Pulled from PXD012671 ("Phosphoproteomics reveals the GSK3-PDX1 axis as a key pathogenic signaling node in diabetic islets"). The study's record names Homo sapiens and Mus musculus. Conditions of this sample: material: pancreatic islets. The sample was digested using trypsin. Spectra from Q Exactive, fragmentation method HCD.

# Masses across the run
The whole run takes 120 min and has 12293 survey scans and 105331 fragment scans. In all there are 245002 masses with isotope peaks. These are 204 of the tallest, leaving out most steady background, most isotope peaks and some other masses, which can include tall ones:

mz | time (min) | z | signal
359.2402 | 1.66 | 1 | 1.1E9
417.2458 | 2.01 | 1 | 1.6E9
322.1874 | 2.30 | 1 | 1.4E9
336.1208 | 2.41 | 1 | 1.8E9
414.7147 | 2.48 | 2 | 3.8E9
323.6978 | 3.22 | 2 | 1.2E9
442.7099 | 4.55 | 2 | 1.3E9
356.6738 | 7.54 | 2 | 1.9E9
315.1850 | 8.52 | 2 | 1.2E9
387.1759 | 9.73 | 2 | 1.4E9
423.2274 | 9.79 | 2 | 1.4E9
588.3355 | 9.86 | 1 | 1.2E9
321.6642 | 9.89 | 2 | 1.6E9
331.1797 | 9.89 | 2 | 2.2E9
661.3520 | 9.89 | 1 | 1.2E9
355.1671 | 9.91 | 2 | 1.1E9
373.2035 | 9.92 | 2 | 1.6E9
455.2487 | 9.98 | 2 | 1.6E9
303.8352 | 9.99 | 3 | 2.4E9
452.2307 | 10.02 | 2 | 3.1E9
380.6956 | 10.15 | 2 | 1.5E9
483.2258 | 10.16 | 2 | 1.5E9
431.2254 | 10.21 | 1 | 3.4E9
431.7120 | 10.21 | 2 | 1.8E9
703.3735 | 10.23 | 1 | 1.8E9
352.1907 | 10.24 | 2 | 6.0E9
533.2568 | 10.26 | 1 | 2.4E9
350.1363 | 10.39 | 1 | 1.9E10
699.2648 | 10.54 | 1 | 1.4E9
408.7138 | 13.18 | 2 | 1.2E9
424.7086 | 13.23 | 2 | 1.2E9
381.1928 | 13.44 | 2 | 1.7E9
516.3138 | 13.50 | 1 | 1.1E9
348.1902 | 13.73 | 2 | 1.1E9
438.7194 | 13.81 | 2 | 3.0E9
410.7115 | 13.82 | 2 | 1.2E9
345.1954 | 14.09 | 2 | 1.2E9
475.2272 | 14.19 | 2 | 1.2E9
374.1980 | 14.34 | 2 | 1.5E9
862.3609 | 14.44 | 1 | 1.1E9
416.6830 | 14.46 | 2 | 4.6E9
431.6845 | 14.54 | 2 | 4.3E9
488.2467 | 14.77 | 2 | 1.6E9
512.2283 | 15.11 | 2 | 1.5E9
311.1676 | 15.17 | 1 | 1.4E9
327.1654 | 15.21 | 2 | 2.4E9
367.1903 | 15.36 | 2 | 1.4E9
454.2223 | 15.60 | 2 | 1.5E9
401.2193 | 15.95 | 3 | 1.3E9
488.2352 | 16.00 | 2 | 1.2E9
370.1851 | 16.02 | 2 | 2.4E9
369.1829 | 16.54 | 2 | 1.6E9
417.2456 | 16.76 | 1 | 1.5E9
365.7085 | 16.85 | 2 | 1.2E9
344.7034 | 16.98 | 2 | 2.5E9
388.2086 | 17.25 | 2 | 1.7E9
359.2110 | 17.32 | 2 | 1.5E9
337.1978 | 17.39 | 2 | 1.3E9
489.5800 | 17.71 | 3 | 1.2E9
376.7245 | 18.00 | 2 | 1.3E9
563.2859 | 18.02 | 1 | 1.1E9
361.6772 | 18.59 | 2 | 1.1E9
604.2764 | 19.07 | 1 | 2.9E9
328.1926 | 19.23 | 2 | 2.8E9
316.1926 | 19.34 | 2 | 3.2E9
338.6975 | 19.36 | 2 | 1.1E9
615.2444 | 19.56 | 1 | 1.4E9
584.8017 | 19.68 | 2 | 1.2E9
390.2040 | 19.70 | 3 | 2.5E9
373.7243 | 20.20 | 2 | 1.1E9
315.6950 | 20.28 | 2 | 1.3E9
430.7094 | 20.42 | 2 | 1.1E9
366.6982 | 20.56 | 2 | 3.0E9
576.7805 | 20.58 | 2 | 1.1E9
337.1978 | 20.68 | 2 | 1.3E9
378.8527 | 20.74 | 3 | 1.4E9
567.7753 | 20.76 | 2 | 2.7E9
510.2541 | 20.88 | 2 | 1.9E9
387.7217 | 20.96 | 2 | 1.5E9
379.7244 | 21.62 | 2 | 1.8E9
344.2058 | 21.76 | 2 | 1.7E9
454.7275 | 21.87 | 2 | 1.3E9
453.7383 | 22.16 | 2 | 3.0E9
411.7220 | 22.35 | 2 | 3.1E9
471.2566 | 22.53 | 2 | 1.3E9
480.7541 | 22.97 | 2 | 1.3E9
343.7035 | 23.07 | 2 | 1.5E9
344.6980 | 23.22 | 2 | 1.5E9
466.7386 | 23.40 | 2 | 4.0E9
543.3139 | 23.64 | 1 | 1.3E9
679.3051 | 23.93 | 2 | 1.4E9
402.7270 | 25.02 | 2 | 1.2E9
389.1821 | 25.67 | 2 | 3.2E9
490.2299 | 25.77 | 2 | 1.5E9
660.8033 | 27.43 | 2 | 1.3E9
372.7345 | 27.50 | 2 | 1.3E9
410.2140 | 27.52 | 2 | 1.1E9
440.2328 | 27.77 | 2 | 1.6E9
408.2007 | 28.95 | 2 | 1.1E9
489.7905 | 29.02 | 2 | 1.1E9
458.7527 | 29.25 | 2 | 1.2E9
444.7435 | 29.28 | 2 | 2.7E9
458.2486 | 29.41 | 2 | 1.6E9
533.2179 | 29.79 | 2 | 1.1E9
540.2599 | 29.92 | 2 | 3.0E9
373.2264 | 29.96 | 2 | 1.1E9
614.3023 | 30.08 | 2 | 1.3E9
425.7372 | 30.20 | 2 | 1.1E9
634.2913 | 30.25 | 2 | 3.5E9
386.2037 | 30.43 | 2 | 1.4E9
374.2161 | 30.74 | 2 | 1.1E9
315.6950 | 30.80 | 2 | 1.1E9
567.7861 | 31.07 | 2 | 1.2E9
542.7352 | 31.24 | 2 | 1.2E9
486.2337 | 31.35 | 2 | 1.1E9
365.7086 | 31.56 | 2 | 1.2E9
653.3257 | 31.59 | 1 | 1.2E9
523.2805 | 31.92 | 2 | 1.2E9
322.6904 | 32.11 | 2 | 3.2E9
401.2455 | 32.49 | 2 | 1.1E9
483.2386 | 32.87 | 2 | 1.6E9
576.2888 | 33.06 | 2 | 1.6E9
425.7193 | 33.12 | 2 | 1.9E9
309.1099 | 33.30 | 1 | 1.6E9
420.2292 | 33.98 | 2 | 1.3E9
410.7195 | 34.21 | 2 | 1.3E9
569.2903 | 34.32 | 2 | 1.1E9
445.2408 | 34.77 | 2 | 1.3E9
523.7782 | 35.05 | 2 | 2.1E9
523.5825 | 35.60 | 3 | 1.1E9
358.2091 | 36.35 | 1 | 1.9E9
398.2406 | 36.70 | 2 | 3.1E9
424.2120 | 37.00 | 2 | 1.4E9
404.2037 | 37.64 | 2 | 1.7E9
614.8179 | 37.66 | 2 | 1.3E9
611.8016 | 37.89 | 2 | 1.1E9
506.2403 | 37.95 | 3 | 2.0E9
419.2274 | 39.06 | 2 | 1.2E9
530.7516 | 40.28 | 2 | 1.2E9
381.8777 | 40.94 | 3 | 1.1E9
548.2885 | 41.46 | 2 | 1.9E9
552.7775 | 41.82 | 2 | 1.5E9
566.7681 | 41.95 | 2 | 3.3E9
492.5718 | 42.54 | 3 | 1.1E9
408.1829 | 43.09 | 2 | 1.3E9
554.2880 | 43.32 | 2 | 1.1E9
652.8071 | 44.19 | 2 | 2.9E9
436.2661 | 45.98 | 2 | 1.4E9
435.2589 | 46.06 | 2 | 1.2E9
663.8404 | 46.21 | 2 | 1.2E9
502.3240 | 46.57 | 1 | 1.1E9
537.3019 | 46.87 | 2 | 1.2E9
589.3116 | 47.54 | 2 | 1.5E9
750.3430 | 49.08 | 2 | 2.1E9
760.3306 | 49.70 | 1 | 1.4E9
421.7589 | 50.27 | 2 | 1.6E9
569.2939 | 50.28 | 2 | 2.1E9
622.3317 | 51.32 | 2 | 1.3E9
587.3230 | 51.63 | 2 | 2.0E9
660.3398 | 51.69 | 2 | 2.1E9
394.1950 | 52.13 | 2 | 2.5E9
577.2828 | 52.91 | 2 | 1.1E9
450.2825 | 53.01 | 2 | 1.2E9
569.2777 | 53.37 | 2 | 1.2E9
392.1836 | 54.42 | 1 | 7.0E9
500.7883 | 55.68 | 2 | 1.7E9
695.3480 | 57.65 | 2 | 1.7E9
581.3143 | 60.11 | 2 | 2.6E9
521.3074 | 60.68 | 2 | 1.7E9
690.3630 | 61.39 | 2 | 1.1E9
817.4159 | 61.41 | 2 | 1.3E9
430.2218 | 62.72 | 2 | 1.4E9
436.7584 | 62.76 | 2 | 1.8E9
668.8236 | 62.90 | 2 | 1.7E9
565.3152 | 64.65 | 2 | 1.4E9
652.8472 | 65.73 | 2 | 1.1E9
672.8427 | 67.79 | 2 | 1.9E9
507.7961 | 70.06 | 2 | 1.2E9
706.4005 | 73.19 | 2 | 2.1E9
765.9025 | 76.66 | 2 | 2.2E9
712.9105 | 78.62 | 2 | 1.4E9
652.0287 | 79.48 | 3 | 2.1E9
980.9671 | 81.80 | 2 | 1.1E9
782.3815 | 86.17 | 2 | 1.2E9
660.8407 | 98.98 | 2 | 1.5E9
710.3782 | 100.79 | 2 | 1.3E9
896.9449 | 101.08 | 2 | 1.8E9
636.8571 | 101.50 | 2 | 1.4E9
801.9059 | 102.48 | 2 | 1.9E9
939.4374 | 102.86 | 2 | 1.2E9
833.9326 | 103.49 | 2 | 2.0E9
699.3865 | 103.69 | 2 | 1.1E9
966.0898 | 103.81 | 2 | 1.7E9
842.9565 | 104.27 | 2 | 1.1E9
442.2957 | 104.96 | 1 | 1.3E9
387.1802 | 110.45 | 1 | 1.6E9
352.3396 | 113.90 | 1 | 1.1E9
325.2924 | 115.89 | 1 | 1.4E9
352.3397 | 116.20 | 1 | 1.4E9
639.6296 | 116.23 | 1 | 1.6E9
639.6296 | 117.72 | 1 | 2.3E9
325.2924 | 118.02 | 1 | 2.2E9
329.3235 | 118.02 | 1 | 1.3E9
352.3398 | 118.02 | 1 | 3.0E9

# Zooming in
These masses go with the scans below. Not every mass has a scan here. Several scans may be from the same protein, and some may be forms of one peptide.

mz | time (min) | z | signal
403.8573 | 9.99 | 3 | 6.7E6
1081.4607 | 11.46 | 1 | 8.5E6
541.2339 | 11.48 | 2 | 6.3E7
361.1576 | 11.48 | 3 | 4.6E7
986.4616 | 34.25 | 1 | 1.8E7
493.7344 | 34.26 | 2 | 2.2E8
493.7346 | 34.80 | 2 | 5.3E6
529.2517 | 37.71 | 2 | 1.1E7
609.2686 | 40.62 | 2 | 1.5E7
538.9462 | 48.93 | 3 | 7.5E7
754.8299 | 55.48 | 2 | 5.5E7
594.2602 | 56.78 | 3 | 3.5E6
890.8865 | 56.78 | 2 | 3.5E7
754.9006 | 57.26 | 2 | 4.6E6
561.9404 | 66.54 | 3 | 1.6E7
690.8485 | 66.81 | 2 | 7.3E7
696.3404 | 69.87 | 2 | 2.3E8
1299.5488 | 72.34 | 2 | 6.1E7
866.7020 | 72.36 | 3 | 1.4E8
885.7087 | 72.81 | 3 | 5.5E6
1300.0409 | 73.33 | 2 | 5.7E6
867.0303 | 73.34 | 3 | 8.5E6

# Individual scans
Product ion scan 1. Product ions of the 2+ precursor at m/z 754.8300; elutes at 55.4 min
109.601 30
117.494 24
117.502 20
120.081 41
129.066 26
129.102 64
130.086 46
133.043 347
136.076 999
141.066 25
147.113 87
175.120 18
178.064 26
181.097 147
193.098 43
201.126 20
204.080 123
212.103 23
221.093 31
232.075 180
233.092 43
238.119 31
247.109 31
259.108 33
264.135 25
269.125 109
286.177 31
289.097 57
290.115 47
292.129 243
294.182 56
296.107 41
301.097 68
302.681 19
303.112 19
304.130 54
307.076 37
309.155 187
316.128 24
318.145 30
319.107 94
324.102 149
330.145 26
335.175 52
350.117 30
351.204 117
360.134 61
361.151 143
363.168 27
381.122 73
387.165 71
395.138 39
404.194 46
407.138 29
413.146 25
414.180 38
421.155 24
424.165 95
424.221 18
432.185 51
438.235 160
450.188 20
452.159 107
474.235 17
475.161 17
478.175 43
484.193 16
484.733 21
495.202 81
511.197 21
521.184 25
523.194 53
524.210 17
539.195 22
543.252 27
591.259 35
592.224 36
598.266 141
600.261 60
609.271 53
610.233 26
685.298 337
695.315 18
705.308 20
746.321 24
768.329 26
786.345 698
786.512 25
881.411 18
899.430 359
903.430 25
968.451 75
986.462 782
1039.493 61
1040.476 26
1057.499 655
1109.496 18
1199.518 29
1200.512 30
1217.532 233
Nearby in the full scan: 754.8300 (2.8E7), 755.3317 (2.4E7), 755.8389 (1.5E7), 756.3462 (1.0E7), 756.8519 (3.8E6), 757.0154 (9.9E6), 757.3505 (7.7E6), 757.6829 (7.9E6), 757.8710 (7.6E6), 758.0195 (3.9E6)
Proposed peptides: {"AGYC[+57.0215]ASLTSC[+57.0215]SGFK": "99%"}
From: Lithostathine-1-beta (REG1B, P48304)
Fragment matches: immonium F (120.08), b2 (129.07), y1-H2O (129.10), y1-NH3 (130.09), immonium C(cam) (133.04), immonium Y (136.08), y1 (147.11), internal GY-CO (193.10), internal SL (201.13), internal C[+57.0215]A-CO (204.08), internal GY (221.09), internal C[+57.0215]A (232.08), a3 (264.14), b3 (292.13), y2 (294.18), internal YC[+57.0215]-CO (296.11), internal C[+57.0215]AS-H2O (301.10), internal C[+57.0215]AS (319.11), internal YC[+57.0215] (324.10), y3 (351.20), internal GYC[+57.0215] (381.12), internal YC[+57.0215]A (395.14), a4 (424.17), y4 (438.24), b4 (452.16), y9-H2O^2 (484.73), a5 (495.20), b5 (523.19), b6-H2O (592.22), y5 (598.27), y11-H2O^2 (600.26), y11^2 (609.27), b6 (610.23), y6 (685.30), b7-H2O (705.31), precursor-NH3^2 (746.32), y7-H2O (768.33), y7 (786.35), y8 (899.43), y9-H2O (968.45), y9 (986.46), y10-H2O (1039.49), y10-NH3 (1040.48), y10 (1057.50), y11-H2O (1199.52), y11-NH3 (1200.51), y11 (1217.53)

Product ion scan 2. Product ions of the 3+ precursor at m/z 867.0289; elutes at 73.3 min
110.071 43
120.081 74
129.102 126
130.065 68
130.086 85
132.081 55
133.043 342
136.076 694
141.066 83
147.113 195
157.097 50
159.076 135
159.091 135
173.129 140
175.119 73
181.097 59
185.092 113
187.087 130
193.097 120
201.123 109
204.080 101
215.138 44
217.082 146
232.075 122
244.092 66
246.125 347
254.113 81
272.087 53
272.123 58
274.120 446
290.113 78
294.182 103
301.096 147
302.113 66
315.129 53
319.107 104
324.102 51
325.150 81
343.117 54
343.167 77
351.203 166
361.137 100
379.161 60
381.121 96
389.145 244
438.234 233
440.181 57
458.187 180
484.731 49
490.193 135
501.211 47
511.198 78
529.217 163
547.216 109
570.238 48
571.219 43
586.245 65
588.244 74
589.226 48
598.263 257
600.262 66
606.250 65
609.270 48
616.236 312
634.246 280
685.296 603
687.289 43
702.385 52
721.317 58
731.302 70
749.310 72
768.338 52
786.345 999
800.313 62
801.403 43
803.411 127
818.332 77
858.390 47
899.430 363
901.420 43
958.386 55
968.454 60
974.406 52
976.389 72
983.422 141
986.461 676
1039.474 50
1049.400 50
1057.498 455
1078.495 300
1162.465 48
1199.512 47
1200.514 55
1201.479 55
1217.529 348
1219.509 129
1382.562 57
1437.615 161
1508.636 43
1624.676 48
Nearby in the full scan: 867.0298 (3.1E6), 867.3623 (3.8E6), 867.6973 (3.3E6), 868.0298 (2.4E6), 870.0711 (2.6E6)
Relative to scan 1, this peptide measures about 1090.42 Da heavier. The peaks in common include scan 1's y5, y6, y7, y8, y9, y10, y11 and y11^2.
Proposed peptides: {"SWDTGSPSSAN[+0.9840]AGYC[+57.0215]ASLTSC[+57.0215]SGFK": "98%"}
From: Lithostathine-1-beta (REG1B, P48304)
Fragment matches: immonium F (120.08), y1-H2O (129.10), y1-NH3 (130.09), immonium C(cam) (133.04), immonium Y (136.08), internal TG-H2O (141.07), y1 (147.11), internal SP-CO (157.10), internal TG (159.08), immonium W (159.09), internal SL-CO (173.13), internal SP (185.09), internal SL (201.12), internal C[+57.0215]A-CO (204.08), internal LT (215.14), internal DT (217.08), internal C[+57.0215]A (232.08), internal N[+0.9840]AG (244.09), a2 (246.13), internal SPS-H2O (254.11), internal SPS (272.12), b2 (274.12), y2 (294.18), internal C[+57.0215]AS-H2O (301.10), internal WD (302.11), internal AN[+0.9840]AG (315.13), internal C[+57.0215]AS (319.11), internal YC[+57.0215] (324.10), y3 (351.20), internal DTGS (361.14), internal GYC[+57.0215] (381.12), b3 (389.15), y4 (438.23), internal PSSAN[+0.9840] (458.19), y9-H2O^2 (484.73), b4 (490.19), b5 (547.22), y5 (598.26), y11-H2O^2 (600.26), a6 (606.25), y11^2 (609.27), b6-H2O (616.24), b6 (634.25), y6 (685.30), b7 (731.30), y7-H2O (768.34), y7 (786.35), b8 (818.33), y8 (899.43), b10-H2O (958.39), y9-H2O (968.45), y19-H2O^2 (974.41), y19^2 (983.42), y9 (986.46), y10 (1057.50), b12 (1162.47), y11-H2O (1199.51), y11-H2O 13C (1200.51), b13-H2O (1201.48), y11 (1217.53), y13 (1437.62)

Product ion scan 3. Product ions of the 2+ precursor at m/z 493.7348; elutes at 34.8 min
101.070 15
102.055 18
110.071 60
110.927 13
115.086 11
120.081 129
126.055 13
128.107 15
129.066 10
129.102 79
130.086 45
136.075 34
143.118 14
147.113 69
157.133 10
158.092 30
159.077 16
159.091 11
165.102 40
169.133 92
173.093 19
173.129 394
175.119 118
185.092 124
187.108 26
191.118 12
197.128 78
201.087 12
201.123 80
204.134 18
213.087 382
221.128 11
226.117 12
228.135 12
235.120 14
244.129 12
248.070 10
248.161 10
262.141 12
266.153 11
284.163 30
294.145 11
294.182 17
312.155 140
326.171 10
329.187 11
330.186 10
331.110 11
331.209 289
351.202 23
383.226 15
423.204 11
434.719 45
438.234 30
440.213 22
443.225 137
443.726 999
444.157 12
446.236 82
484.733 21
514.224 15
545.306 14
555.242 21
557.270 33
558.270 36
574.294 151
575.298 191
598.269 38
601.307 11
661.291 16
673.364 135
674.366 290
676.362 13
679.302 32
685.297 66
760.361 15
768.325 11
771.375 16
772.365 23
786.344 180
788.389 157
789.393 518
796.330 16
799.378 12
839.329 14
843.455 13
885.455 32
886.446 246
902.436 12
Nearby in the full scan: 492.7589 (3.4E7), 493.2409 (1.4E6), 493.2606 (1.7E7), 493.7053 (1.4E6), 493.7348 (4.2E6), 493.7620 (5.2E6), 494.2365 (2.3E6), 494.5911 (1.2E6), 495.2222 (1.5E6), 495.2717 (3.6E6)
Compared with scan 1, this peptide measures about 522.19 Da lighter. Recurring here: scan 1's y1, y2, y3, y4, y5, y6 and y7.
Proposed peptides: {"SLTSC[+57.0215]SGFK": "98%"}
From: Lithostathine-1-beta (REG1B, P48304)
Fragment matches: immonium F (120.08), y1-H2O (129.10), y1-NH3 (130.09), y1 (147.11), a2 (173.13), b2 (201.12), b3-H2O (284.16), y2 (294.18), y3 (351.20), y4 (438.23), precursor-H2O^2 (484.73), y5 (598.27), y6 (685.30), y7 (786.34)

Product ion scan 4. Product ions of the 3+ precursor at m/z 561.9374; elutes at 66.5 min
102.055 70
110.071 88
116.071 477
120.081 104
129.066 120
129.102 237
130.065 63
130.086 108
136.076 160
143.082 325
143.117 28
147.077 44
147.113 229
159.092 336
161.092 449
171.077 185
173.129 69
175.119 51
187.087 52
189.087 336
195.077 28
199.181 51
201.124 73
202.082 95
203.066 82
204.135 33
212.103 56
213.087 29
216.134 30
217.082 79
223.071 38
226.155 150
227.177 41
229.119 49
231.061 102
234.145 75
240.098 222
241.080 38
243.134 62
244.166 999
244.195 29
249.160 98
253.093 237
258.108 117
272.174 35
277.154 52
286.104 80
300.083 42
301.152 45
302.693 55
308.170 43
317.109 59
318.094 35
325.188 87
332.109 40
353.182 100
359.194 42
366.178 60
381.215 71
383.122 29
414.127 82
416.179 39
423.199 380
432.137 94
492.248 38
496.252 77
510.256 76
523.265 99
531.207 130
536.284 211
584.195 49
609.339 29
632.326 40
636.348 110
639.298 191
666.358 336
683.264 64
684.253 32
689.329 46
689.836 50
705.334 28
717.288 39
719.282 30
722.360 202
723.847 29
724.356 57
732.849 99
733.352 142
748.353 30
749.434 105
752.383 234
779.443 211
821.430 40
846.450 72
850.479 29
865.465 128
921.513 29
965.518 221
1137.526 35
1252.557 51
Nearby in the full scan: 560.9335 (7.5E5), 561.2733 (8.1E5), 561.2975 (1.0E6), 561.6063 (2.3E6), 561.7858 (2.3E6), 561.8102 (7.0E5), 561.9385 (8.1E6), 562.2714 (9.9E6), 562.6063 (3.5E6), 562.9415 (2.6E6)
Proposed peptides: {"STDDSNVWIGLHDPK": "99%"}
From: Lithostathine-1-beta (REG1B, P48304)
Fragment matches: immonium H (110.07), y1-H2O (129.10), y1-NH3 (130.09), y1 (147.11), immonium W (159.09), a2 (161.09), b2-H2O (171.08), b2 (189.09), y2-H2O (226.16), y2 (244.17), b3-H2O (286.10), internal DDS-H2O (300.08), internal SNV (301.15), internal GLH (308.17), internal DSN (317.11), internal DDS (318.09), internal TDD (332.11), y3 (359.19), internal LHD (366.18), y7-H2O^2 (381.22), internal DSNV (416.18), internal GLHD (423.20), internal DDSN (432.14), y4 (496.25), y5 (609.34), y6 (666.36), b7 (719.28), y7 (779.44), y8 (965.52)

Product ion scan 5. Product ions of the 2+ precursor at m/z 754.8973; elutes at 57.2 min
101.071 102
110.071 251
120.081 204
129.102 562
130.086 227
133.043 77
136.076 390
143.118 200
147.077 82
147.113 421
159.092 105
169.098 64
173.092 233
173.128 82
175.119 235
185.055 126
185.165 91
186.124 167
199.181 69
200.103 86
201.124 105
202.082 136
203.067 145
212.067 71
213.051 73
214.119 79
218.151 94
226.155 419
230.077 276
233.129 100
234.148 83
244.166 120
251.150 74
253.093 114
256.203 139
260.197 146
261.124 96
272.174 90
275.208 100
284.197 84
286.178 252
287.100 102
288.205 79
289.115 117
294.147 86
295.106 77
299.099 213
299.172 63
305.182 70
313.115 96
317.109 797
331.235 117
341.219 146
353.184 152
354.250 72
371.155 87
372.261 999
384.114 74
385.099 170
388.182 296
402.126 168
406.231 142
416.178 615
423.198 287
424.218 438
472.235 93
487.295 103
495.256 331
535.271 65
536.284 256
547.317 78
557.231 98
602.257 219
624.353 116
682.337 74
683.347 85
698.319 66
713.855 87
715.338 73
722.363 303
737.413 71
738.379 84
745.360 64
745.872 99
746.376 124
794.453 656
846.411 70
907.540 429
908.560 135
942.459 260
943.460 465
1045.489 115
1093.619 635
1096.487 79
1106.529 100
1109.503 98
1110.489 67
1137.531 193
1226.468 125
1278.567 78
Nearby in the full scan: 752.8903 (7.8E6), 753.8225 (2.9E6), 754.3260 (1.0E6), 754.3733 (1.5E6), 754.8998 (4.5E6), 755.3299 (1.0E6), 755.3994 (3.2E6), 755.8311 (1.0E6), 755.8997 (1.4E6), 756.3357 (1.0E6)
Proposed peptides: {"DSNVWIGLHDPKK": "99%"}
From: Lithostathine-1-beta (REG1B, P48304)
Fragment matches: immonium H (110.07), y1-H2O (129.10), y1-NH3 (130.09), y1 (147.11), immonium W (159.09), b2-H2O (185.06), b2 (203.07), y2 (275.21), internal IGL (284.20), a3 (289.12), b3-H2O (299.10), b3 (317.11), y3-H2O (354.25), y3 (372.26), a4 (388.18), b4 (416.18), internal GLHD (423.20), y9^2 (547.32), b5 (602.26), y5 (624.35), b6-NH3 (698.32), b6 (715.34), precursor-NH3^2 (746.38), y7 (794.45), y8 (907.54), y9 (1093.62), b10 (1137.53)

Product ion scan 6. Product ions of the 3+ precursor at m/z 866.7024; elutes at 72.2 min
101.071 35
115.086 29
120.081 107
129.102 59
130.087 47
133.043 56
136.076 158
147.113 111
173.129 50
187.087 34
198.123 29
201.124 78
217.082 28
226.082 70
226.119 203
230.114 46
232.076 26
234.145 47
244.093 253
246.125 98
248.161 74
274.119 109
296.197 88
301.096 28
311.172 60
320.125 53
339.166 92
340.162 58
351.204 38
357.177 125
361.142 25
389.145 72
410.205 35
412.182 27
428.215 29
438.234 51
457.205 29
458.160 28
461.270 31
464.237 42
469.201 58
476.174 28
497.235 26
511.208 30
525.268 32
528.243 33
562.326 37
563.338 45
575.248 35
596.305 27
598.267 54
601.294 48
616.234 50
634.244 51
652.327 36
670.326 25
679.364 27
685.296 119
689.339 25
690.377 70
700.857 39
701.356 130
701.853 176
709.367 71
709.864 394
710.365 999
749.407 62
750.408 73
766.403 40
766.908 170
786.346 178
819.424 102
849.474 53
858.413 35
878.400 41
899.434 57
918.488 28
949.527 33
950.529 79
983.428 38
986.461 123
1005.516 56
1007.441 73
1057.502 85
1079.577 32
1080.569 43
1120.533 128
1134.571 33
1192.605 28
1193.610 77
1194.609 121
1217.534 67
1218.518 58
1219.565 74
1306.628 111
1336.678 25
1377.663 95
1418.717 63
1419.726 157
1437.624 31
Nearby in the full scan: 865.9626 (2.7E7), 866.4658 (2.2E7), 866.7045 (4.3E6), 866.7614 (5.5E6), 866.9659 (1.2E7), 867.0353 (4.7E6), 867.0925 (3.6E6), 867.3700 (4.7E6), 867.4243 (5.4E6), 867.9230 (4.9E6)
Compared with scan 2, this peptide measures about 0.98 Da lighter. Shared peaks include that scan's y5, y6, y7, y8, y9, y10, y11 and y13.
Proposed peptides: {"SWDTGSPSSANAGYC[+57.0215]ASLTSC[+57.0215]SGFK": "99%"}
From: Lithostathine-1-beta (REG1B, P48304)
Fragment matches: immonium F (120.08), y1-H2O (129.10), y1-NH3 (130.09), immonium C(cam) (133.04), immonium Y (136.08), y1 (147.11), a2 (246.13), b2 (274.12), y3 (351.20), b3 (389.15), y4 (438.23), internal PSSAN (457.21), internal PSSANA (528.24), y5 (598.27), b6-H2O (616.23), b6 (634.24), y6 (685.30), y7 (786.35), y8 (899.43), y9 (986.46), y10 (1057.50), y11 (1217.53), b13 (1218.52), y13 (1437.62)
Probable co-eluting peptide: LSLPQNETVADTTLTK, 2+, precursor 865.96. Ions: b2 (201.12), y2 (248.16), y5 (563.34), y7 (749.41), y9 (949.53), y11 (1192.61)

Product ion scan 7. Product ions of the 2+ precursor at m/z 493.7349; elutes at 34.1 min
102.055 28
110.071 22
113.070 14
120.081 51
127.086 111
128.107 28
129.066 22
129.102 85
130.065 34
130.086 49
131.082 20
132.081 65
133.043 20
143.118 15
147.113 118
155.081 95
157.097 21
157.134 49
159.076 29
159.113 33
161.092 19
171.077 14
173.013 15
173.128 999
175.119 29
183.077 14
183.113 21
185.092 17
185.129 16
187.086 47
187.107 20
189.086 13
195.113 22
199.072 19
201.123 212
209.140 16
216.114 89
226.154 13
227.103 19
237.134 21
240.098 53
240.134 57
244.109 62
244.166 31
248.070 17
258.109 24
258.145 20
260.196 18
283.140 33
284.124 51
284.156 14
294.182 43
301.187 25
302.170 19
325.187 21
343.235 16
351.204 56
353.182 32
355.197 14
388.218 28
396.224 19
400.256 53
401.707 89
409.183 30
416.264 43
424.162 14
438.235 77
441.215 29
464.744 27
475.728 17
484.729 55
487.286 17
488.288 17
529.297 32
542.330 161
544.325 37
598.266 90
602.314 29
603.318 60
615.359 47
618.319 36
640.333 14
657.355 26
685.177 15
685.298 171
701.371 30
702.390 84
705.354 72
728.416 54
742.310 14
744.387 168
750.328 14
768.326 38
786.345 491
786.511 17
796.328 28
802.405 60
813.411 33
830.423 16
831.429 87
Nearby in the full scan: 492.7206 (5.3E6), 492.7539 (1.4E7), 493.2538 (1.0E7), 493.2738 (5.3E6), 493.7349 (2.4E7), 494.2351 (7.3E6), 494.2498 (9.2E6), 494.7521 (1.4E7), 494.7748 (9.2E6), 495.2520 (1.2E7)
Same precursor as scan 3. The peaks in common include that scan's b2, y1, y2, y3, y4, y5, y6 and y7.
Proposed peptides: {"SLTSC[+57.0215]SGFK": "99%"}
From: Lithostathine-1-beta (REG1B, P48304)
Fragment matches: immonium F (120.08), y1-H2O (129.10), y1-NH3 (130.09), immonium C(cam) (133.04), y1 (147.11), internal TS-CO (161.09), internal TS-H2O (171.08), a2 (173.13), b2-H2O (183.11), internal TS (189.09), b2 (201.12), internal SC[+57.0215] (248.07), y2 (294.18), b3 (302.17), y3 (351.20), y4 (438.24), y8-H2O^2 (441.22), precursor-H2O^2 (484.73), y5 (598.27), y6 (685.30), y7 (786.35)

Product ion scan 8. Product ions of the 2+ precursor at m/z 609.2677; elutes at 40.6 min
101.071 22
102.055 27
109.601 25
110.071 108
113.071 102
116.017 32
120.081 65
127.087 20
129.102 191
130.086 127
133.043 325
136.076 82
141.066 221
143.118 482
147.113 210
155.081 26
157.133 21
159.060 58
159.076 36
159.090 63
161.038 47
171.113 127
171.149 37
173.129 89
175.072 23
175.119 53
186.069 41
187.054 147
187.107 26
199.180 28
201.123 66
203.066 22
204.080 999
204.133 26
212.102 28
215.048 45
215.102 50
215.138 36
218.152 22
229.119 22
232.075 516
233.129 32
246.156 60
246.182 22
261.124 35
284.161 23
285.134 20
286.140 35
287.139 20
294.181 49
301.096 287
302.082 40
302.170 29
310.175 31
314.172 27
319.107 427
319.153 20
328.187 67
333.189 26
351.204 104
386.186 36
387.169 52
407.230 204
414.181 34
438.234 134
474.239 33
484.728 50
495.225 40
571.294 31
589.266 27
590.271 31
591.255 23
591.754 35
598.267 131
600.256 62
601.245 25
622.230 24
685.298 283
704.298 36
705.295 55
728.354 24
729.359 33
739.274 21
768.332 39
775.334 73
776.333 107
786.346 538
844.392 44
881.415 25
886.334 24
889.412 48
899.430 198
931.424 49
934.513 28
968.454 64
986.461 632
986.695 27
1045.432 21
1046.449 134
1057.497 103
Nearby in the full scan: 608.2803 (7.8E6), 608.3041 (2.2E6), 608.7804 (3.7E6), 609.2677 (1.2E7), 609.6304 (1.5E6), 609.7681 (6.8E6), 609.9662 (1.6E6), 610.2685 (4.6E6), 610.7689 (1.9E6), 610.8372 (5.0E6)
Relative to scan 7, the neutral mass is about 231.07 Da heavier. The peaks in common include that scan's y1, y2, y3, y4, y5, y6 and y7.
Proposed peptides: {"C[+57.0215]ASLTSC[+57.0215]SGFK": "99%"}
From: Lithostathine-1-beta (REG1B, P48304)
Fragment matches: immonium F (120.08), y1-H2O (129.10), y1-NH3 (130.09), a1 (133.04), internal AS-H2O (141.07), y1 (147.11), internal AS (159.08), internal SL-CO (173.13), internal SL (201.12), a2 (204.08), internal LT (215.14), b2 (232.08), internal SLT-H2O (284.16), y2 (294.18), b3-H2O (301.10), internal SLT (302.17), b3 (319.11), y3 (351.20), b4-H2O (414.18), y4 (438.23), y9-H2O^2 (484.73), y5 (598.27), y6 (685.30), y7-H2O (768.33), y7 (786.35), y8-H2O (881.42), y8 (899.43), y9-H2O (968.45), y9 (986.46), y10 (1057.50)

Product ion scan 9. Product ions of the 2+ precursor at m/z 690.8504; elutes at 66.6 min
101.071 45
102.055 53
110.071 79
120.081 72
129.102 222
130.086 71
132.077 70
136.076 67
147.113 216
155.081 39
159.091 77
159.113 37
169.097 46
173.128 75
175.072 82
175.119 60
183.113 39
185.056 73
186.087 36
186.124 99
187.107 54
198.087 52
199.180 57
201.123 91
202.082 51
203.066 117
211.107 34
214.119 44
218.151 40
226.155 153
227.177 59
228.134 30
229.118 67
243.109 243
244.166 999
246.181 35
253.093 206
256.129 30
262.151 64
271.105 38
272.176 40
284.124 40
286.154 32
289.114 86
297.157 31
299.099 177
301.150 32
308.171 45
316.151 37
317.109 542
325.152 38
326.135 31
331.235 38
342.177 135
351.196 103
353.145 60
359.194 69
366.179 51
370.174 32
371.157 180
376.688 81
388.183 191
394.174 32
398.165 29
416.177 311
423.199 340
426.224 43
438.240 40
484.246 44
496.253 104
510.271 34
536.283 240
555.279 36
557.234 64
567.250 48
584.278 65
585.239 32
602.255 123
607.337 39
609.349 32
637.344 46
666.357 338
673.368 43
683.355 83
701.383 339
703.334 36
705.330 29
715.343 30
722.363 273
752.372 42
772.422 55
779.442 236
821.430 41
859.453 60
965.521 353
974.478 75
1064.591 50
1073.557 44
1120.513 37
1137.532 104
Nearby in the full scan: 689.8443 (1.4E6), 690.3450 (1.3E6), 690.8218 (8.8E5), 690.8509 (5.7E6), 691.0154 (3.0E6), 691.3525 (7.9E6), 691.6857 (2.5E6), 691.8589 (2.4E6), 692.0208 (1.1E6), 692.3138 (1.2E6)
Relative to scan 5, the neutral mass is about 128.09 Da lighter. The peaks in common include that scan's b2, b3, b4, b5, b6, b10 and y1. Moved by the same mass: that scan's y3 to 244.17 (y2 here), y5 to 496.25 (y4 here), y7 to 666.36 (y6 here), y8 to 779.44 (y7 here), y9 to 965.52 (y8 here).
Proposed peptides: {"DSNVWIGLHDPK": "99%"}
From: Lithostathine-1-beta (REG1B, P48304)
Fragment matches: immonium H (110.07), y1-H2O (129.10), y1-NH3 (130.09), y1 (147.11), immonium W (159.09), a2 (175.07), b2-H2O (185.06), internal NV-CO (186.12), internal SN (202.08), b2 (203.07), internal NV (214.12), y2-H2O (226.16), y2 (244.17), internal HD (253.09), internal VW (286.15), a3 (289.11), b3-H2O (299.10), internal SNV (301.15), internal GLH (308.17), b3 (317.11), y3 (359.19), internal LHD (366.18), a4 (388.18), b4-H2O (398.17), b4 (416.18), internal GLHD (423.20), y4 (496.25), b5 (602.26), y6 (666.36), b6 (715.34), y7 (779.44), y8 (965.52), y9 (1064.59), b10-NH3 (1120.51), b10 (1137.53)

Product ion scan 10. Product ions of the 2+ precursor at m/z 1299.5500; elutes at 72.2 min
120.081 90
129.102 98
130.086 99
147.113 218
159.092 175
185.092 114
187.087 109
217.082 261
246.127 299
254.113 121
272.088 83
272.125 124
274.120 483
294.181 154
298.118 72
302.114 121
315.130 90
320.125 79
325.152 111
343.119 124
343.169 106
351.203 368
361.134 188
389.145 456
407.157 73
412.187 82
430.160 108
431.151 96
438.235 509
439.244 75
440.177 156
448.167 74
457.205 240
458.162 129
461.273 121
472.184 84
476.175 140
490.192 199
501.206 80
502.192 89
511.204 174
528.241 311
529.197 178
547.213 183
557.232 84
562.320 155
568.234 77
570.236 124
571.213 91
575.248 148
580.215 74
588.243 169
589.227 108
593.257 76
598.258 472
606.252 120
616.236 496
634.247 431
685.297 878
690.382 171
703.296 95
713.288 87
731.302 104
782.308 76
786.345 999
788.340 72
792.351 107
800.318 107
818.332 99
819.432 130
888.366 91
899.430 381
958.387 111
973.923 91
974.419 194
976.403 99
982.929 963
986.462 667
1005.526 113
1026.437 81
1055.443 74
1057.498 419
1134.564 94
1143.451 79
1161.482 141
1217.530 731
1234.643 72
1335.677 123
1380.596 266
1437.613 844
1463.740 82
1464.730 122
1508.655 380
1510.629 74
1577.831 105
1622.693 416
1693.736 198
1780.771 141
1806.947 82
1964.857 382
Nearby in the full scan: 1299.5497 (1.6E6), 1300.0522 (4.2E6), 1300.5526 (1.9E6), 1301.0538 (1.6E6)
Same neutral mass as scan 6, in a different charge state and at about the same time. The peaks in common include that scan's y4, y6, y7, y8, y9, y10, y11 and y13.
Proposed peptides: {"SWDTGSPSSANAGYC[+57.0215]ASLTSC[+57.0215]SGFK": "99%"}
From: Lithostathine-1-beta (REG1B, P48304)
Fragment matches: immonium F (120.08), y1-H2O (129.10), y1-NH3 (130.09), y1 (147.11), immonium W (159.09), internal SP (185.09), internal DT (217.08), a2 (246.13), internal SPS-H2O (254.11), internal SPS (272.13), b2 (274.12), y2 (294.18), internal WD (302.11), y3 (351.20), internal DTGS (361.13), b3 (389.15), y4 (438.24), internal PSSAN (457.21), b4-H2O (472.18), b4 (490.19), internal PSSANA (528.24), b5 (547.21), a6 (606.25), b6-H2O (616.24), b6 (634.25), y6 (685.30), b7-H2O (713.29), b7 (731.30), y7 (786.35), b8-H2O (800.32), b8 (818.33), y8 (899.43), b10-H2O (958.39), y19-H2O^2 (973.92), y19-NH3^2 (974.42), b10 (976.40), y19^2 (982.93), y9 (986.46), y20^2 (1026.44), y10 (1057.50), b12 (1161.48), y11 (1217.53), y12 (1380.60), y13 (1437.61), y14 (1508.66), y15 (1622.69), y16 (1693.74), y17 (1780.77), y19 (1964.86)

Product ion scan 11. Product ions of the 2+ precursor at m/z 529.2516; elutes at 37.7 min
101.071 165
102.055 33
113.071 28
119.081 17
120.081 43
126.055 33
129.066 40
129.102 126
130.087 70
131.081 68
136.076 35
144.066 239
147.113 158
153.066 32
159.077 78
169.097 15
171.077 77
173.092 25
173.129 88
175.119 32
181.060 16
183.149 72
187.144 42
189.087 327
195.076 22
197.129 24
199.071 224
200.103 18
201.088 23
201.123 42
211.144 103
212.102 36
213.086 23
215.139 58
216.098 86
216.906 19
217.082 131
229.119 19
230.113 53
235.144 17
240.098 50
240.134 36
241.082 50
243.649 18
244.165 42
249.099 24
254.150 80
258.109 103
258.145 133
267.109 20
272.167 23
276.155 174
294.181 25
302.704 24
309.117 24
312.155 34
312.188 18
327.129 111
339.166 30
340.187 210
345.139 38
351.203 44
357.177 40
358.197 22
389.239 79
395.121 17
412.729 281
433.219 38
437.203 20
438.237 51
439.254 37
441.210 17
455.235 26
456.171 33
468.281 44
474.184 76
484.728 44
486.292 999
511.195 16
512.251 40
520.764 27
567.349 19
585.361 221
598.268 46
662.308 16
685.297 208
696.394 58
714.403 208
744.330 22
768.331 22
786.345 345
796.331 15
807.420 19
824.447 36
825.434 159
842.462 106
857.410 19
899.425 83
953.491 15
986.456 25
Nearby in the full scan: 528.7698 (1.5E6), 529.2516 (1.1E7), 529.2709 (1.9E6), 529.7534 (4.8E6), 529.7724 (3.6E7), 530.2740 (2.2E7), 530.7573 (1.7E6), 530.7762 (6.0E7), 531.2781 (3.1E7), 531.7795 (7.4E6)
Against scan 7, this peptide measures about 71.03 Da heavier. Recurring here: scan 7's y1, y2, y3, y4, y5, y6 and y7.
Proposed peptides: {"ASLTSC[+57.0215]SGFK": "99%"}
From: Lithostathine-1-beta (REG1B, P48304)
Fragment matches: immonium F (120.08), y1-H2O (129.10), y1-NH3 (130.09), a2 (131.08), y1 (147.11), b2 (159.08), a3 (244.17), b3-H2O (254.15), y2 (294.18), y3 (351.20), y4 (438.24), y8-H2O^2 (441.21), y9-H2O^2 (484.73), y5 (598.27), y6 (685.30), y7-H2O (768.33), y7 (786.35), y8 (899.43), y9 (986.46)

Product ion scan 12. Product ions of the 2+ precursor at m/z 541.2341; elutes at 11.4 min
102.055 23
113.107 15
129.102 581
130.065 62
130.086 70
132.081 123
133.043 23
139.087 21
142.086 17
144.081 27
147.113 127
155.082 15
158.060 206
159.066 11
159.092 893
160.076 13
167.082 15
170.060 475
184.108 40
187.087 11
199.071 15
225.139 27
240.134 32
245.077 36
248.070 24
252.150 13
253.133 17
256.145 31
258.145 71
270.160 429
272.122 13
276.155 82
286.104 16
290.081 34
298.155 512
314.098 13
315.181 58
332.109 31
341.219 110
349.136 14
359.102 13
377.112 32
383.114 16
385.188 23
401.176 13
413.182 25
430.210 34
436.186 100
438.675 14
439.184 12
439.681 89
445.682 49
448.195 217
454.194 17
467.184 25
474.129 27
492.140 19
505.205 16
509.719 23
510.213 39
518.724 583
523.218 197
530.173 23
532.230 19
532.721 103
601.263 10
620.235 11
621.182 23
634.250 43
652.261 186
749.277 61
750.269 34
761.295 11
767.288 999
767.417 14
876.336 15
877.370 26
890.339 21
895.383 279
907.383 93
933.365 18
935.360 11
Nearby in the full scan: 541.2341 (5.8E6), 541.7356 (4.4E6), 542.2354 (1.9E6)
Proposed peptides: {"WKDESC[+57.0215]EK": "99%"}
From: Lithostathine-1-beta (REG1B, P48304)
Fragment matches: immonium E (102.06), y1-H2O (129.10), y1-NH3 (130.09), immonium C(cam) (133.04), y1 (147.11), immonium W (159.09), internal DE (245.08), internal SC[+57.0215] (248.07), y2-H2O (258.15), y2 (276.16), internal C[+57.0215]E (290.08), b2-NH3 (298.16), internal DES-H2O (314.10), b2 (315.18), internal DES (332.11), internal ESC[+57.0215]-H2O (359.10), internal ESC[+57.0215] (377.11), b3-NH3 (413.18), b3 (430.21), y3 (436.19), y7-NH3^2 (439.68), y7^2 (448.20), internal DESC[+57.0215] (492.14), y4-H2O (505.21), y4 (523.22), precursor-H2O^2 (532.23), precursor-NH3^2 (532.72), y5-H2O (634.25), y5 (652.26), y6-H2O (749.28), y6 (767.29), y7-H2O (877.37), y7 (895.38), b7 (935.36)

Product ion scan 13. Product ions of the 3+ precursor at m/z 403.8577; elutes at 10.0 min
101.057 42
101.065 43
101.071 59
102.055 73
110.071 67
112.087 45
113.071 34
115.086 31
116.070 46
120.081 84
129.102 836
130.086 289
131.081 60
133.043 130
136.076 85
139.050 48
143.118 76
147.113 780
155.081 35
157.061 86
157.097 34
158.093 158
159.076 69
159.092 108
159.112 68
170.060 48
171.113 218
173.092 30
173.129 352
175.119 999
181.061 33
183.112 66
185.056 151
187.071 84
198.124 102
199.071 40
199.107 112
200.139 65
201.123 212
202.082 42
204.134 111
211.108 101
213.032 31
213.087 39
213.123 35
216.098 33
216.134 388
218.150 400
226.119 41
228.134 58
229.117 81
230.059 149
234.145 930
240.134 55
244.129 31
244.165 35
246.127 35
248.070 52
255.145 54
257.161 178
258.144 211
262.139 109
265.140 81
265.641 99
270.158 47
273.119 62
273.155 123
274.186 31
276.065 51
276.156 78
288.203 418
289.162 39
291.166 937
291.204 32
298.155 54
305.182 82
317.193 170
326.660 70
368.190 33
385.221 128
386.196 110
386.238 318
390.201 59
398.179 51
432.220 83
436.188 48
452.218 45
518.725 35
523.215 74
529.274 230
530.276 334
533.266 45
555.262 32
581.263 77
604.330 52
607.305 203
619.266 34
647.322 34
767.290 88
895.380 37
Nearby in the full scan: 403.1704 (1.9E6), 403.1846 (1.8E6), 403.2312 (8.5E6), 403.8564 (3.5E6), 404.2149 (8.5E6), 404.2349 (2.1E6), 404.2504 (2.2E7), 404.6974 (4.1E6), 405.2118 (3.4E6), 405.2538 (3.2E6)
Against scan 12, the neutral mass is about 128.10 Da heavier. Shared peaks include that scan's y1, y2, y3, y4, y6 and y7.
Proposed peptides: {"KWKDESC[+57.0215]EK": "90%"}
From: Lithostathine-1-beta (REG1B, P48304)
Fragment matches: immonium E (102.06), y1-H2O (129.10), y1-NH3 (130.09), immonium C(cam) (133.04), y1 (147.11), b2^2 (158.09), immonium W (159.09), y2-H2O (258.14), y2 (276.16), b2-NH3 (298.16), precursor-NH3^3 (398.18), y3 (436.19), y4 (523.22), y6 (767.29), y7 (895.38)

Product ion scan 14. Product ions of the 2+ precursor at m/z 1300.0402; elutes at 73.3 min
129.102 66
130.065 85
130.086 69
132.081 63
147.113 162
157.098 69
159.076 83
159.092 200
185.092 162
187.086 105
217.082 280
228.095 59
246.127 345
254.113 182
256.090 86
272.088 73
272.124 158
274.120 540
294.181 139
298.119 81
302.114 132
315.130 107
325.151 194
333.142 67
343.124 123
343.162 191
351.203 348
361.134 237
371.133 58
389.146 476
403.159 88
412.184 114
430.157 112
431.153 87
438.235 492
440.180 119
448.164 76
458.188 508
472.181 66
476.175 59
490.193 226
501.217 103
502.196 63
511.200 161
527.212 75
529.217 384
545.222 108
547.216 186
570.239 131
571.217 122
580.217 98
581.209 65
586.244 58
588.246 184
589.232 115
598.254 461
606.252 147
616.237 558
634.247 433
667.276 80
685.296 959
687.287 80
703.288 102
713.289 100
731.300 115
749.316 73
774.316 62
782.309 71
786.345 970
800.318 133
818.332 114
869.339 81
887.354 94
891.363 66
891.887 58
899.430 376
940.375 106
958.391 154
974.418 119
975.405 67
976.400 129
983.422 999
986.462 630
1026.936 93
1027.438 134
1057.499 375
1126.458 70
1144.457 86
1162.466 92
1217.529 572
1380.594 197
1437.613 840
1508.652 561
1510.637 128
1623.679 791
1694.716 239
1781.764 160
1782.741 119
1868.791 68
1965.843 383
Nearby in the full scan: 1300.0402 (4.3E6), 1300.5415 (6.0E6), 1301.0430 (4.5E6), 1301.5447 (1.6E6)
Same neutral mass as scan 2, at another charge and at about the same time. The peaks in common include that scan's y6, y7, y8, y9, y10, y11, y13 and y19^2.
Proposed peptides: {"SWDTGSPSSAN[+0.9840]AGYC[+57.0215]ASLTSC[+57.0215]SGFK": "99%"}
From: Lithostathine-1-beta (REG1B, P48304)
Fragment matches: y1-H2O (129.10), y1-NH3 (130.09), y1 (147.11), internal SP-CO (157.10), internal TG (159.08), immonium W (159.09), internal SP (185.09), internal DT (217.08), a2 (246.13), internal SPS-H2O (254.11), internal SPS (272.12), b2 (274.12), y2 (294.18), internal WD (302.11), internal AN[+0.9840]AG (315.13), internal TGSP (343.16), y3 (351.20), internal DTGS (361.13), b3-H2O (371.13), b3 (389.15), internal WDT (403.16), y4 (438.24), internal PSSAN[+0.9840] (458.19), b4-H2O (472.18), b4 (490.19), b5 (547.22), a6 (606.25), b6-H2O (616.24), b6 (634.25), y6 (685.30), b7-H2O (713.29), b7 (731.30), y7 (786.35), b8-H2O (800.32), b8 (818.33), b9-H2O (887.35), y8 (899.43), b10-H2O (958.39), y19-H2O^2 (974.42), b10 (976.40), y19^2 (983.42), y9 (986.46), y20^2 (1026.94), y20^2 13C (1027.44), y10 (1057.50), b12-H2O (1144.46), b12 (1162.47), y11 (1217.53), y12 (1380.59), y13 (1437.61), y14 (1508.65), y15 (1623.68), y16 (1694.72), y18 (1868.79), y19 (1965.84)

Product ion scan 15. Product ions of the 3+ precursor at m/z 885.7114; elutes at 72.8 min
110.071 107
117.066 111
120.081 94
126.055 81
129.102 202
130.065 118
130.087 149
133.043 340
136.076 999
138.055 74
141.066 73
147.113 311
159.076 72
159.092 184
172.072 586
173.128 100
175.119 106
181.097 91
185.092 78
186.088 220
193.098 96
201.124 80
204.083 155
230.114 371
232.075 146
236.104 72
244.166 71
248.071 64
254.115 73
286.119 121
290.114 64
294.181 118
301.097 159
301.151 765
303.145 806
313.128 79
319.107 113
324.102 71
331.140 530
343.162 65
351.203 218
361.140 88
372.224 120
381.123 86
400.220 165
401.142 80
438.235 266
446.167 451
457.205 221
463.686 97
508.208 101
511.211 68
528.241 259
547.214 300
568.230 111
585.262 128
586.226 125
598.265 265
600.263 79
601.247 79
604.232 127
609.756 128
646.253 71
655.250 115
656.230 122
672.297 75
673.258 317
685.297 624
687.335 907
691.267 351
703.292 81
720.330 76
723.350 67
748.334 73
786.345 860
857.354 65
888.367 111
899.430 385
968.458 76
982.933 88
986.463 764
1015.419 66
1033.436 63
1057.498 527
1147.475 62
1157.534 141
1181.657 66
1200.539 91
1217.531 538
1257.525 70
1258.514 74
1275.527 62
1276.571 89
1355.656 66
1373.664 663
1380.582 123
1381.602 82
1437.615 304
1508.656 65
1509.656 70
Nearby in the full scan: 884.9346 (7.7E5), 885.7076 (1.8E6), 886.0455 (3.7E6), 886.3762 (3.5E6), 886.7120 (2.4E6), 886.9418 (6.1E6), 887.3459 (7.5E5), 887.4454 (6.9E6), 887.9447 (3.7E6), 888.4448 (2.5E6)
Relative to scan 10, this peptide measures about 57.03 Da heavier. Shared peaks include that scan's y8, y9, y10, y11, y12, y13, y14 and y19^2. Shifted by that mass: scan 10's b2 to 331.14, b3 to 446.17, b4 to 547.21, b5 to 604.23, b6 to 691.27.
Proposed peptides: {"[+57.0215]-SWDTGSPSSANAGYC[+57.0215]ASLTSC[+57.0215]SGFK": "65%"}
From: Lithostathine-1-beta (REG1B, P48304), if the peptide is right
Fragment matches: a1 (117.07), immonium F (120.08), y1-H2O (129.10), y1-NH3 (130.09), immonium C(cam) (133.04), immonium Y (136.08), internal TG-H2O (141.07), y1 (147.11), internal TG (159.08), immonium W (159.09), internal SL-CO (173.13), internal SP (185.09), internal AN (186.09), internal SL (201.12), internal C[+57.0215]A (232.08), internal SC[+57.0215] (248.07), y2 (294.18), internal C[+57.0215]AS-H2O (301.10), a2 (303.15), b2-H2O (313.13), internal C[+57.0215]AS (319.11), internal YC[+57.0215] (324.10), b2 (331.14), internal TGSP (343.16), y3 (351.20), internal GYC[+57.0215] (381.12), y4 (438.24), b3 (446.17), internal PSSAN (457.21), internal PSSANA (528.24), b4 (547.21), b5-H2O (586.23), y5 (598.27), y11-H2O^2 (600.26), b5 (604.23), b6-H2O (673.26), y6 (685.30), b6 (691.27), y7 (786.35), y8 (899.43), y9-H2O (968.46), y19^2 (982.93), y9 (986.46), b10-H2O (1015.42), y10 (1057.50), b11 (1147.48), y11 (1217.53), b13-H2O (1257.53), b13 (1275.53), y12 (1380.58), y13 (1437.62), y14 (1508.66), y14 13C (1509.66)

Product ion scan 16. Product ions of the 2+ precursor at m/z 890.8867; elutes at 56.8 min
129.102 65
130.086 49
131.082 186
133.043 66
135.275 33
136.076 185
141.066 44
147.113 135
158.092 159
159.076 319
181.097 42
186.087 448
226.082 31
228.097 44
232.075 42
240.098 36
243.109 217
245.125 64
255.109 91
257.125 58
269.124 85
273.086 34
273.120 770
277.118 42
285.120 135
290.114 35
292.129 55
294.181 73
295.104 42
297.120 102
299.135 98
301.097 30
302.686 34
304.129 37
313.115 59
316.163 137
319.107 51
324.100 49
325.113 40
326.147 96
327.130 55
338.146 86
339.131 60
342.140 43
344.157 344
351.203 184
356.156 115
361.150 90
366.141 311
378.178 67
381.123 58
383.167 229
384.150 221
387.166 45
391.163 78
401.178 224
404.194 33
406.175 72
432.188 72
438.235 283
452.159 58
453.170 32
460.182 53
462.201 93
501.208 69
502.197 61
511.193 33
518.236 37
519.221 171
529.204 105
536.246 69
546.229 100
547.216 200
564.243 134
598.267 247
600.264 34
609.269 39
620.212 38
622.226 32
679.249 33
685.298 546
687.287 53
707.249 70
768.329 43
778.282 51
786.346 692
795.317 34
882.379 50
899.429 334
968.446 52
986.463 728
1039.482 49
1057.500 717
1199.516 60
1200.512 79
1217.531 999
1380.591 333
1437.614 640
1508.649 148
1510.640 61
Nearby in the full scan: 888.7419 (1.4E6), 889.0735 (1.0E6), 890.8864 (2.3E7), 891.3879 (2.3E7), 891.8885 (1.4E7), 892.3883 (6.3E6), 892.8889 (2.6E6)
Relative to scan 1, the neutral mass is about 272.11 Da heavier. The peaks in common include that scan's y5, y6, y7, y8, y9, y10, y11 and y11^2. Shifted by that mass: that scan's b2 to 401.18 (b5 here), b3 to 564.24 (b6 here), b5 to 795.32 (b8 here).
Proposed peptides: {"SANAGYC[+57.0215]ASLTSC[+57.0215]SGFK": "99%"}
From: Lithostathine-1-beta (REG1B, P48304)
Fragment matches: y1-H2O (129.10), y1-NH3 (130.09), a2 (131.08), immonium C(cam) (133.04), immonium Y (136.08), b2-H2O (141.07), y1 (147.11), internal AN-CO (158.09), b2 (159.08), internal AN (186.09), internal C[+57.0215]A (232.08), internal NAG (243.11), a3 (245.13), b3-H2O (255.11), internal ANA (257.13), b3 (273.12), internal AGY (292.13), y2 (294.18), internal C[+57.0215]AS-H2O (301.10), a4 (316.16), internal C[+57.0215]AS (319.11), internal YC[+57.0215] (324.10), b4-H2O (326.15), b4-NH3 (327.13), b4 (344.16), y3 (351.20), internal GYC[+57.0215] (381.12), b5-H2O (383.17), b5-NH3 (384.15), b5 (401.18), internal NAGY (406.18), internal C[+57.0215]ASL (432.19), y4 (438.24), internal AGYC[+57.0215] (452.16), internal LTSC[+57.0215] (462.20), a6 (536.25), b6-H2O (546.23), b6-NH3 (547.22), b6 (564.24), y5 (598.27), y11-H2O^2 (600.26), y11^2 (609.27), y6 (685.30), b7-NH3 (707.25), y7-H2O (768.33), b8-NH3 (778.28), y7 (786.35), b8 (795.32), precursor-NH3^2 (882.38), y8 (899.43), y9-H2O (968.45), y9 (986.46), y10-H2O (1039.48), y10 (1057.50), y11-H2O (1199.52), y11-NH3 (1200.51), y11 (1217.53), y12 (1380.59), y13 (1437.61), y14 (1508.65)

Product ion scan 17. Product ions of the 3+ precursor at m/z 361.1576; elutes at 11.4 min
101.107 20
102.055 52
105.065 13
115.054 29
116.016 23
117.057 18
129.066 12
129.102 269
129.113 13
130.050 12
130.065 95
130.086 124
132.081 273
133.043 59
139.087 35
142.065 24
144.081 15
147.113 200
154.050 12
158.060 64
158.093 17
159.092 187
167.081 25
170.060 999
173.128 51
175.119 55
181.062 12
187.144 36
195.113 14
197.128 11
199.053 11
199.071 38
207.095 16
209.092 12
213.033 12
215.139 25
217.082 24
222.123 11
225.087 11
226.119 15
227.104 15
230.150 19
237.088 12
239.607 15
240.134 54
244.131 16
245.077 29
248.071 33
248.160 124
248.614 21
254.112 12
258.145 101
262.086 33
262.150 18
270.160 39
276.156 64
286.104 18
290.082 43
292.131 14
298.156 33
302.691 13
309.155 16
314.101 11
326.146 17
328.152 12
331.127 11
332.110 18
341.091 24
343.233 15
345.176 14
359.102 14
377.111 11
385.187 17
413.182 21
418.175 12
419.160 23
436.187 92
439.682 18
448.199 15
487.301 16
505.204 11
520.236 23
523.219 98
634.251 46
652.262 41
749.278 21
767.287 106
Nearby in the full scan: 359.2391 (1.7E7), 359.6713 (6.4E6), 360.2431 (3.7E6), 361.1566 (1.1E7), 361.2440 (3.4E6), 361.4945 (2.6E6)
Same neutral mass as scan 12, in a different charge state and at about the same time. Shared peaks include scan 12's y1, y2, y3, y4, y5, y6 and y7^2.
Proposed peptides: {"WKDESC[+57.0215]EK": "99%"}
From: Lithostathine-1-beta (REG1B, P48304)
Fragment matches: immonium K (101.11), immonium E (102.06), y1-H2O (129.10), y1-NH3 (130.09), immonium C(cam) (133.04), y1 (147.11), b2^2 (158.09), immonium W (159.09), b3-NH3^2 (207.10), y2-H2O (258.15), y2 (276.16), b2-NH3 (298.16), internal DES-H2O (314.10), internal DES (332.11), internal ESC[+57.0215]-H2O (359.10), internal ESC[+57.0215] (377.11), b3-NH3 (413.18), y3-H2O (418.18), y3-NH3 (419.16), y3 (436.19), y7-NH3^2 (439.68), y7^2 (448.20), y4-H2O (505.20), y4 (523.22), y5-H2O (634.25), y5 (652.26), y6-H2O (749.28), y6 (767.29)

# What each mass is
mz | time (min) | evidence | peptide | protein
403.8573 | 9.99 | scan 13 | KWKDESC[+57.0215]EK | REG1B
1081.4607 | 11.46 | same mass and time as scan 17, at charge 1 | WKDESC[+57.0215]EK | REG1B
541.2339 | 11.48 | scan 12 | WKDESC[+57.0215]EK | REG1B
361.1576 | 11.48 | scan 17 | WKDESC[+57.0215]EK | REG1B
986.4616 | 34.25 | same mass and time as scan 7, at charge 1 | SLTSC[+57.0215]SGFK | REG1B
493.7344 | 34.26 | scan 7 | SLTSC[+57.0215]SGFK | REG1B
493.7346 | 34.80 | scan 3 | SLTSC[+57.0215]SGFK | REG1B
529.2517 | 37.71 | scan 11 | ASLTSC[+57.0215]SGFK | REG1B
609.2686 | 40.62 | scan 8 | C[+57.0215]ASLTSC[+57.0215]SGFK | REG1B
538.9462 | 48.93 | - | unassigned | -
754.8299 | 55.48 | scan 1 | AGYC[+57.0215]ASLTSC[+57.0215]SGFK | REG1B
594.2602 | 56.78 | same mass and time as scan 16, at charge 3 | SANAGYC[+57.0215]ASLTSC[+57.0215]SGFK | REG1B
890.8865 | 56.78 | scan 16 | SANAGYC[+57.0215]ASLTSC[+57.0215]SGFK | REG1B
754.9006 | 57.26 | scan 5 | DSNVWIGLHDPKK | REG1B
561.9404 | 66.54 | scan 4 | STDDSNVWIGLHDPK | REG1B
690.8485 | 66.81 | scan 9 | DSNVWIGLHDPK | REG1B
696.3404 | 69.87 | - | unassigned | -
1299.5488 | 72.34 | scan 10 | SWDTGSPSSANAGYC[+57.0215]ASLTSC[+57.0215]SGFK | REG1B
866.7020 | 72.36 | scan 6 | SWDTGSPSSANAGYC[+57.0215]ASLTSC[+57.0215]SGFK | REG1B
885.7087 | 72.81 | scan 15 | [+57.0215]-SWDTGSPSSANAGYC[+57.0215]ASLTSC[+57.0215]SGFK (uncertain) | REG1B, if the peptide is right
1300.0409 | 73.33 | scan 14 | SWDTGSPSSAN[+0.9840]AGYC[+57.0215]ASLTSC[+57.0215]SGFK | REG1B
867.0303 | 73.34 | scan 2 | SWDTGSPSSAN[+0.9840]AGYC[+57.0215]ASLTSC[+57.0215]SGFK | REG1B

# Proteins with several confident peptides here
- Scans 1, 2, 3, 4, 5, 6, 7, 8, 9, 10, 11, 12, 13, 14, 16 and 17: 11 peptides of Lithostathine-1-beta (REG1B, P48304). These scans cover residues 92-107 and 123-156 of its 166 residues. Scan 15 may belong here too.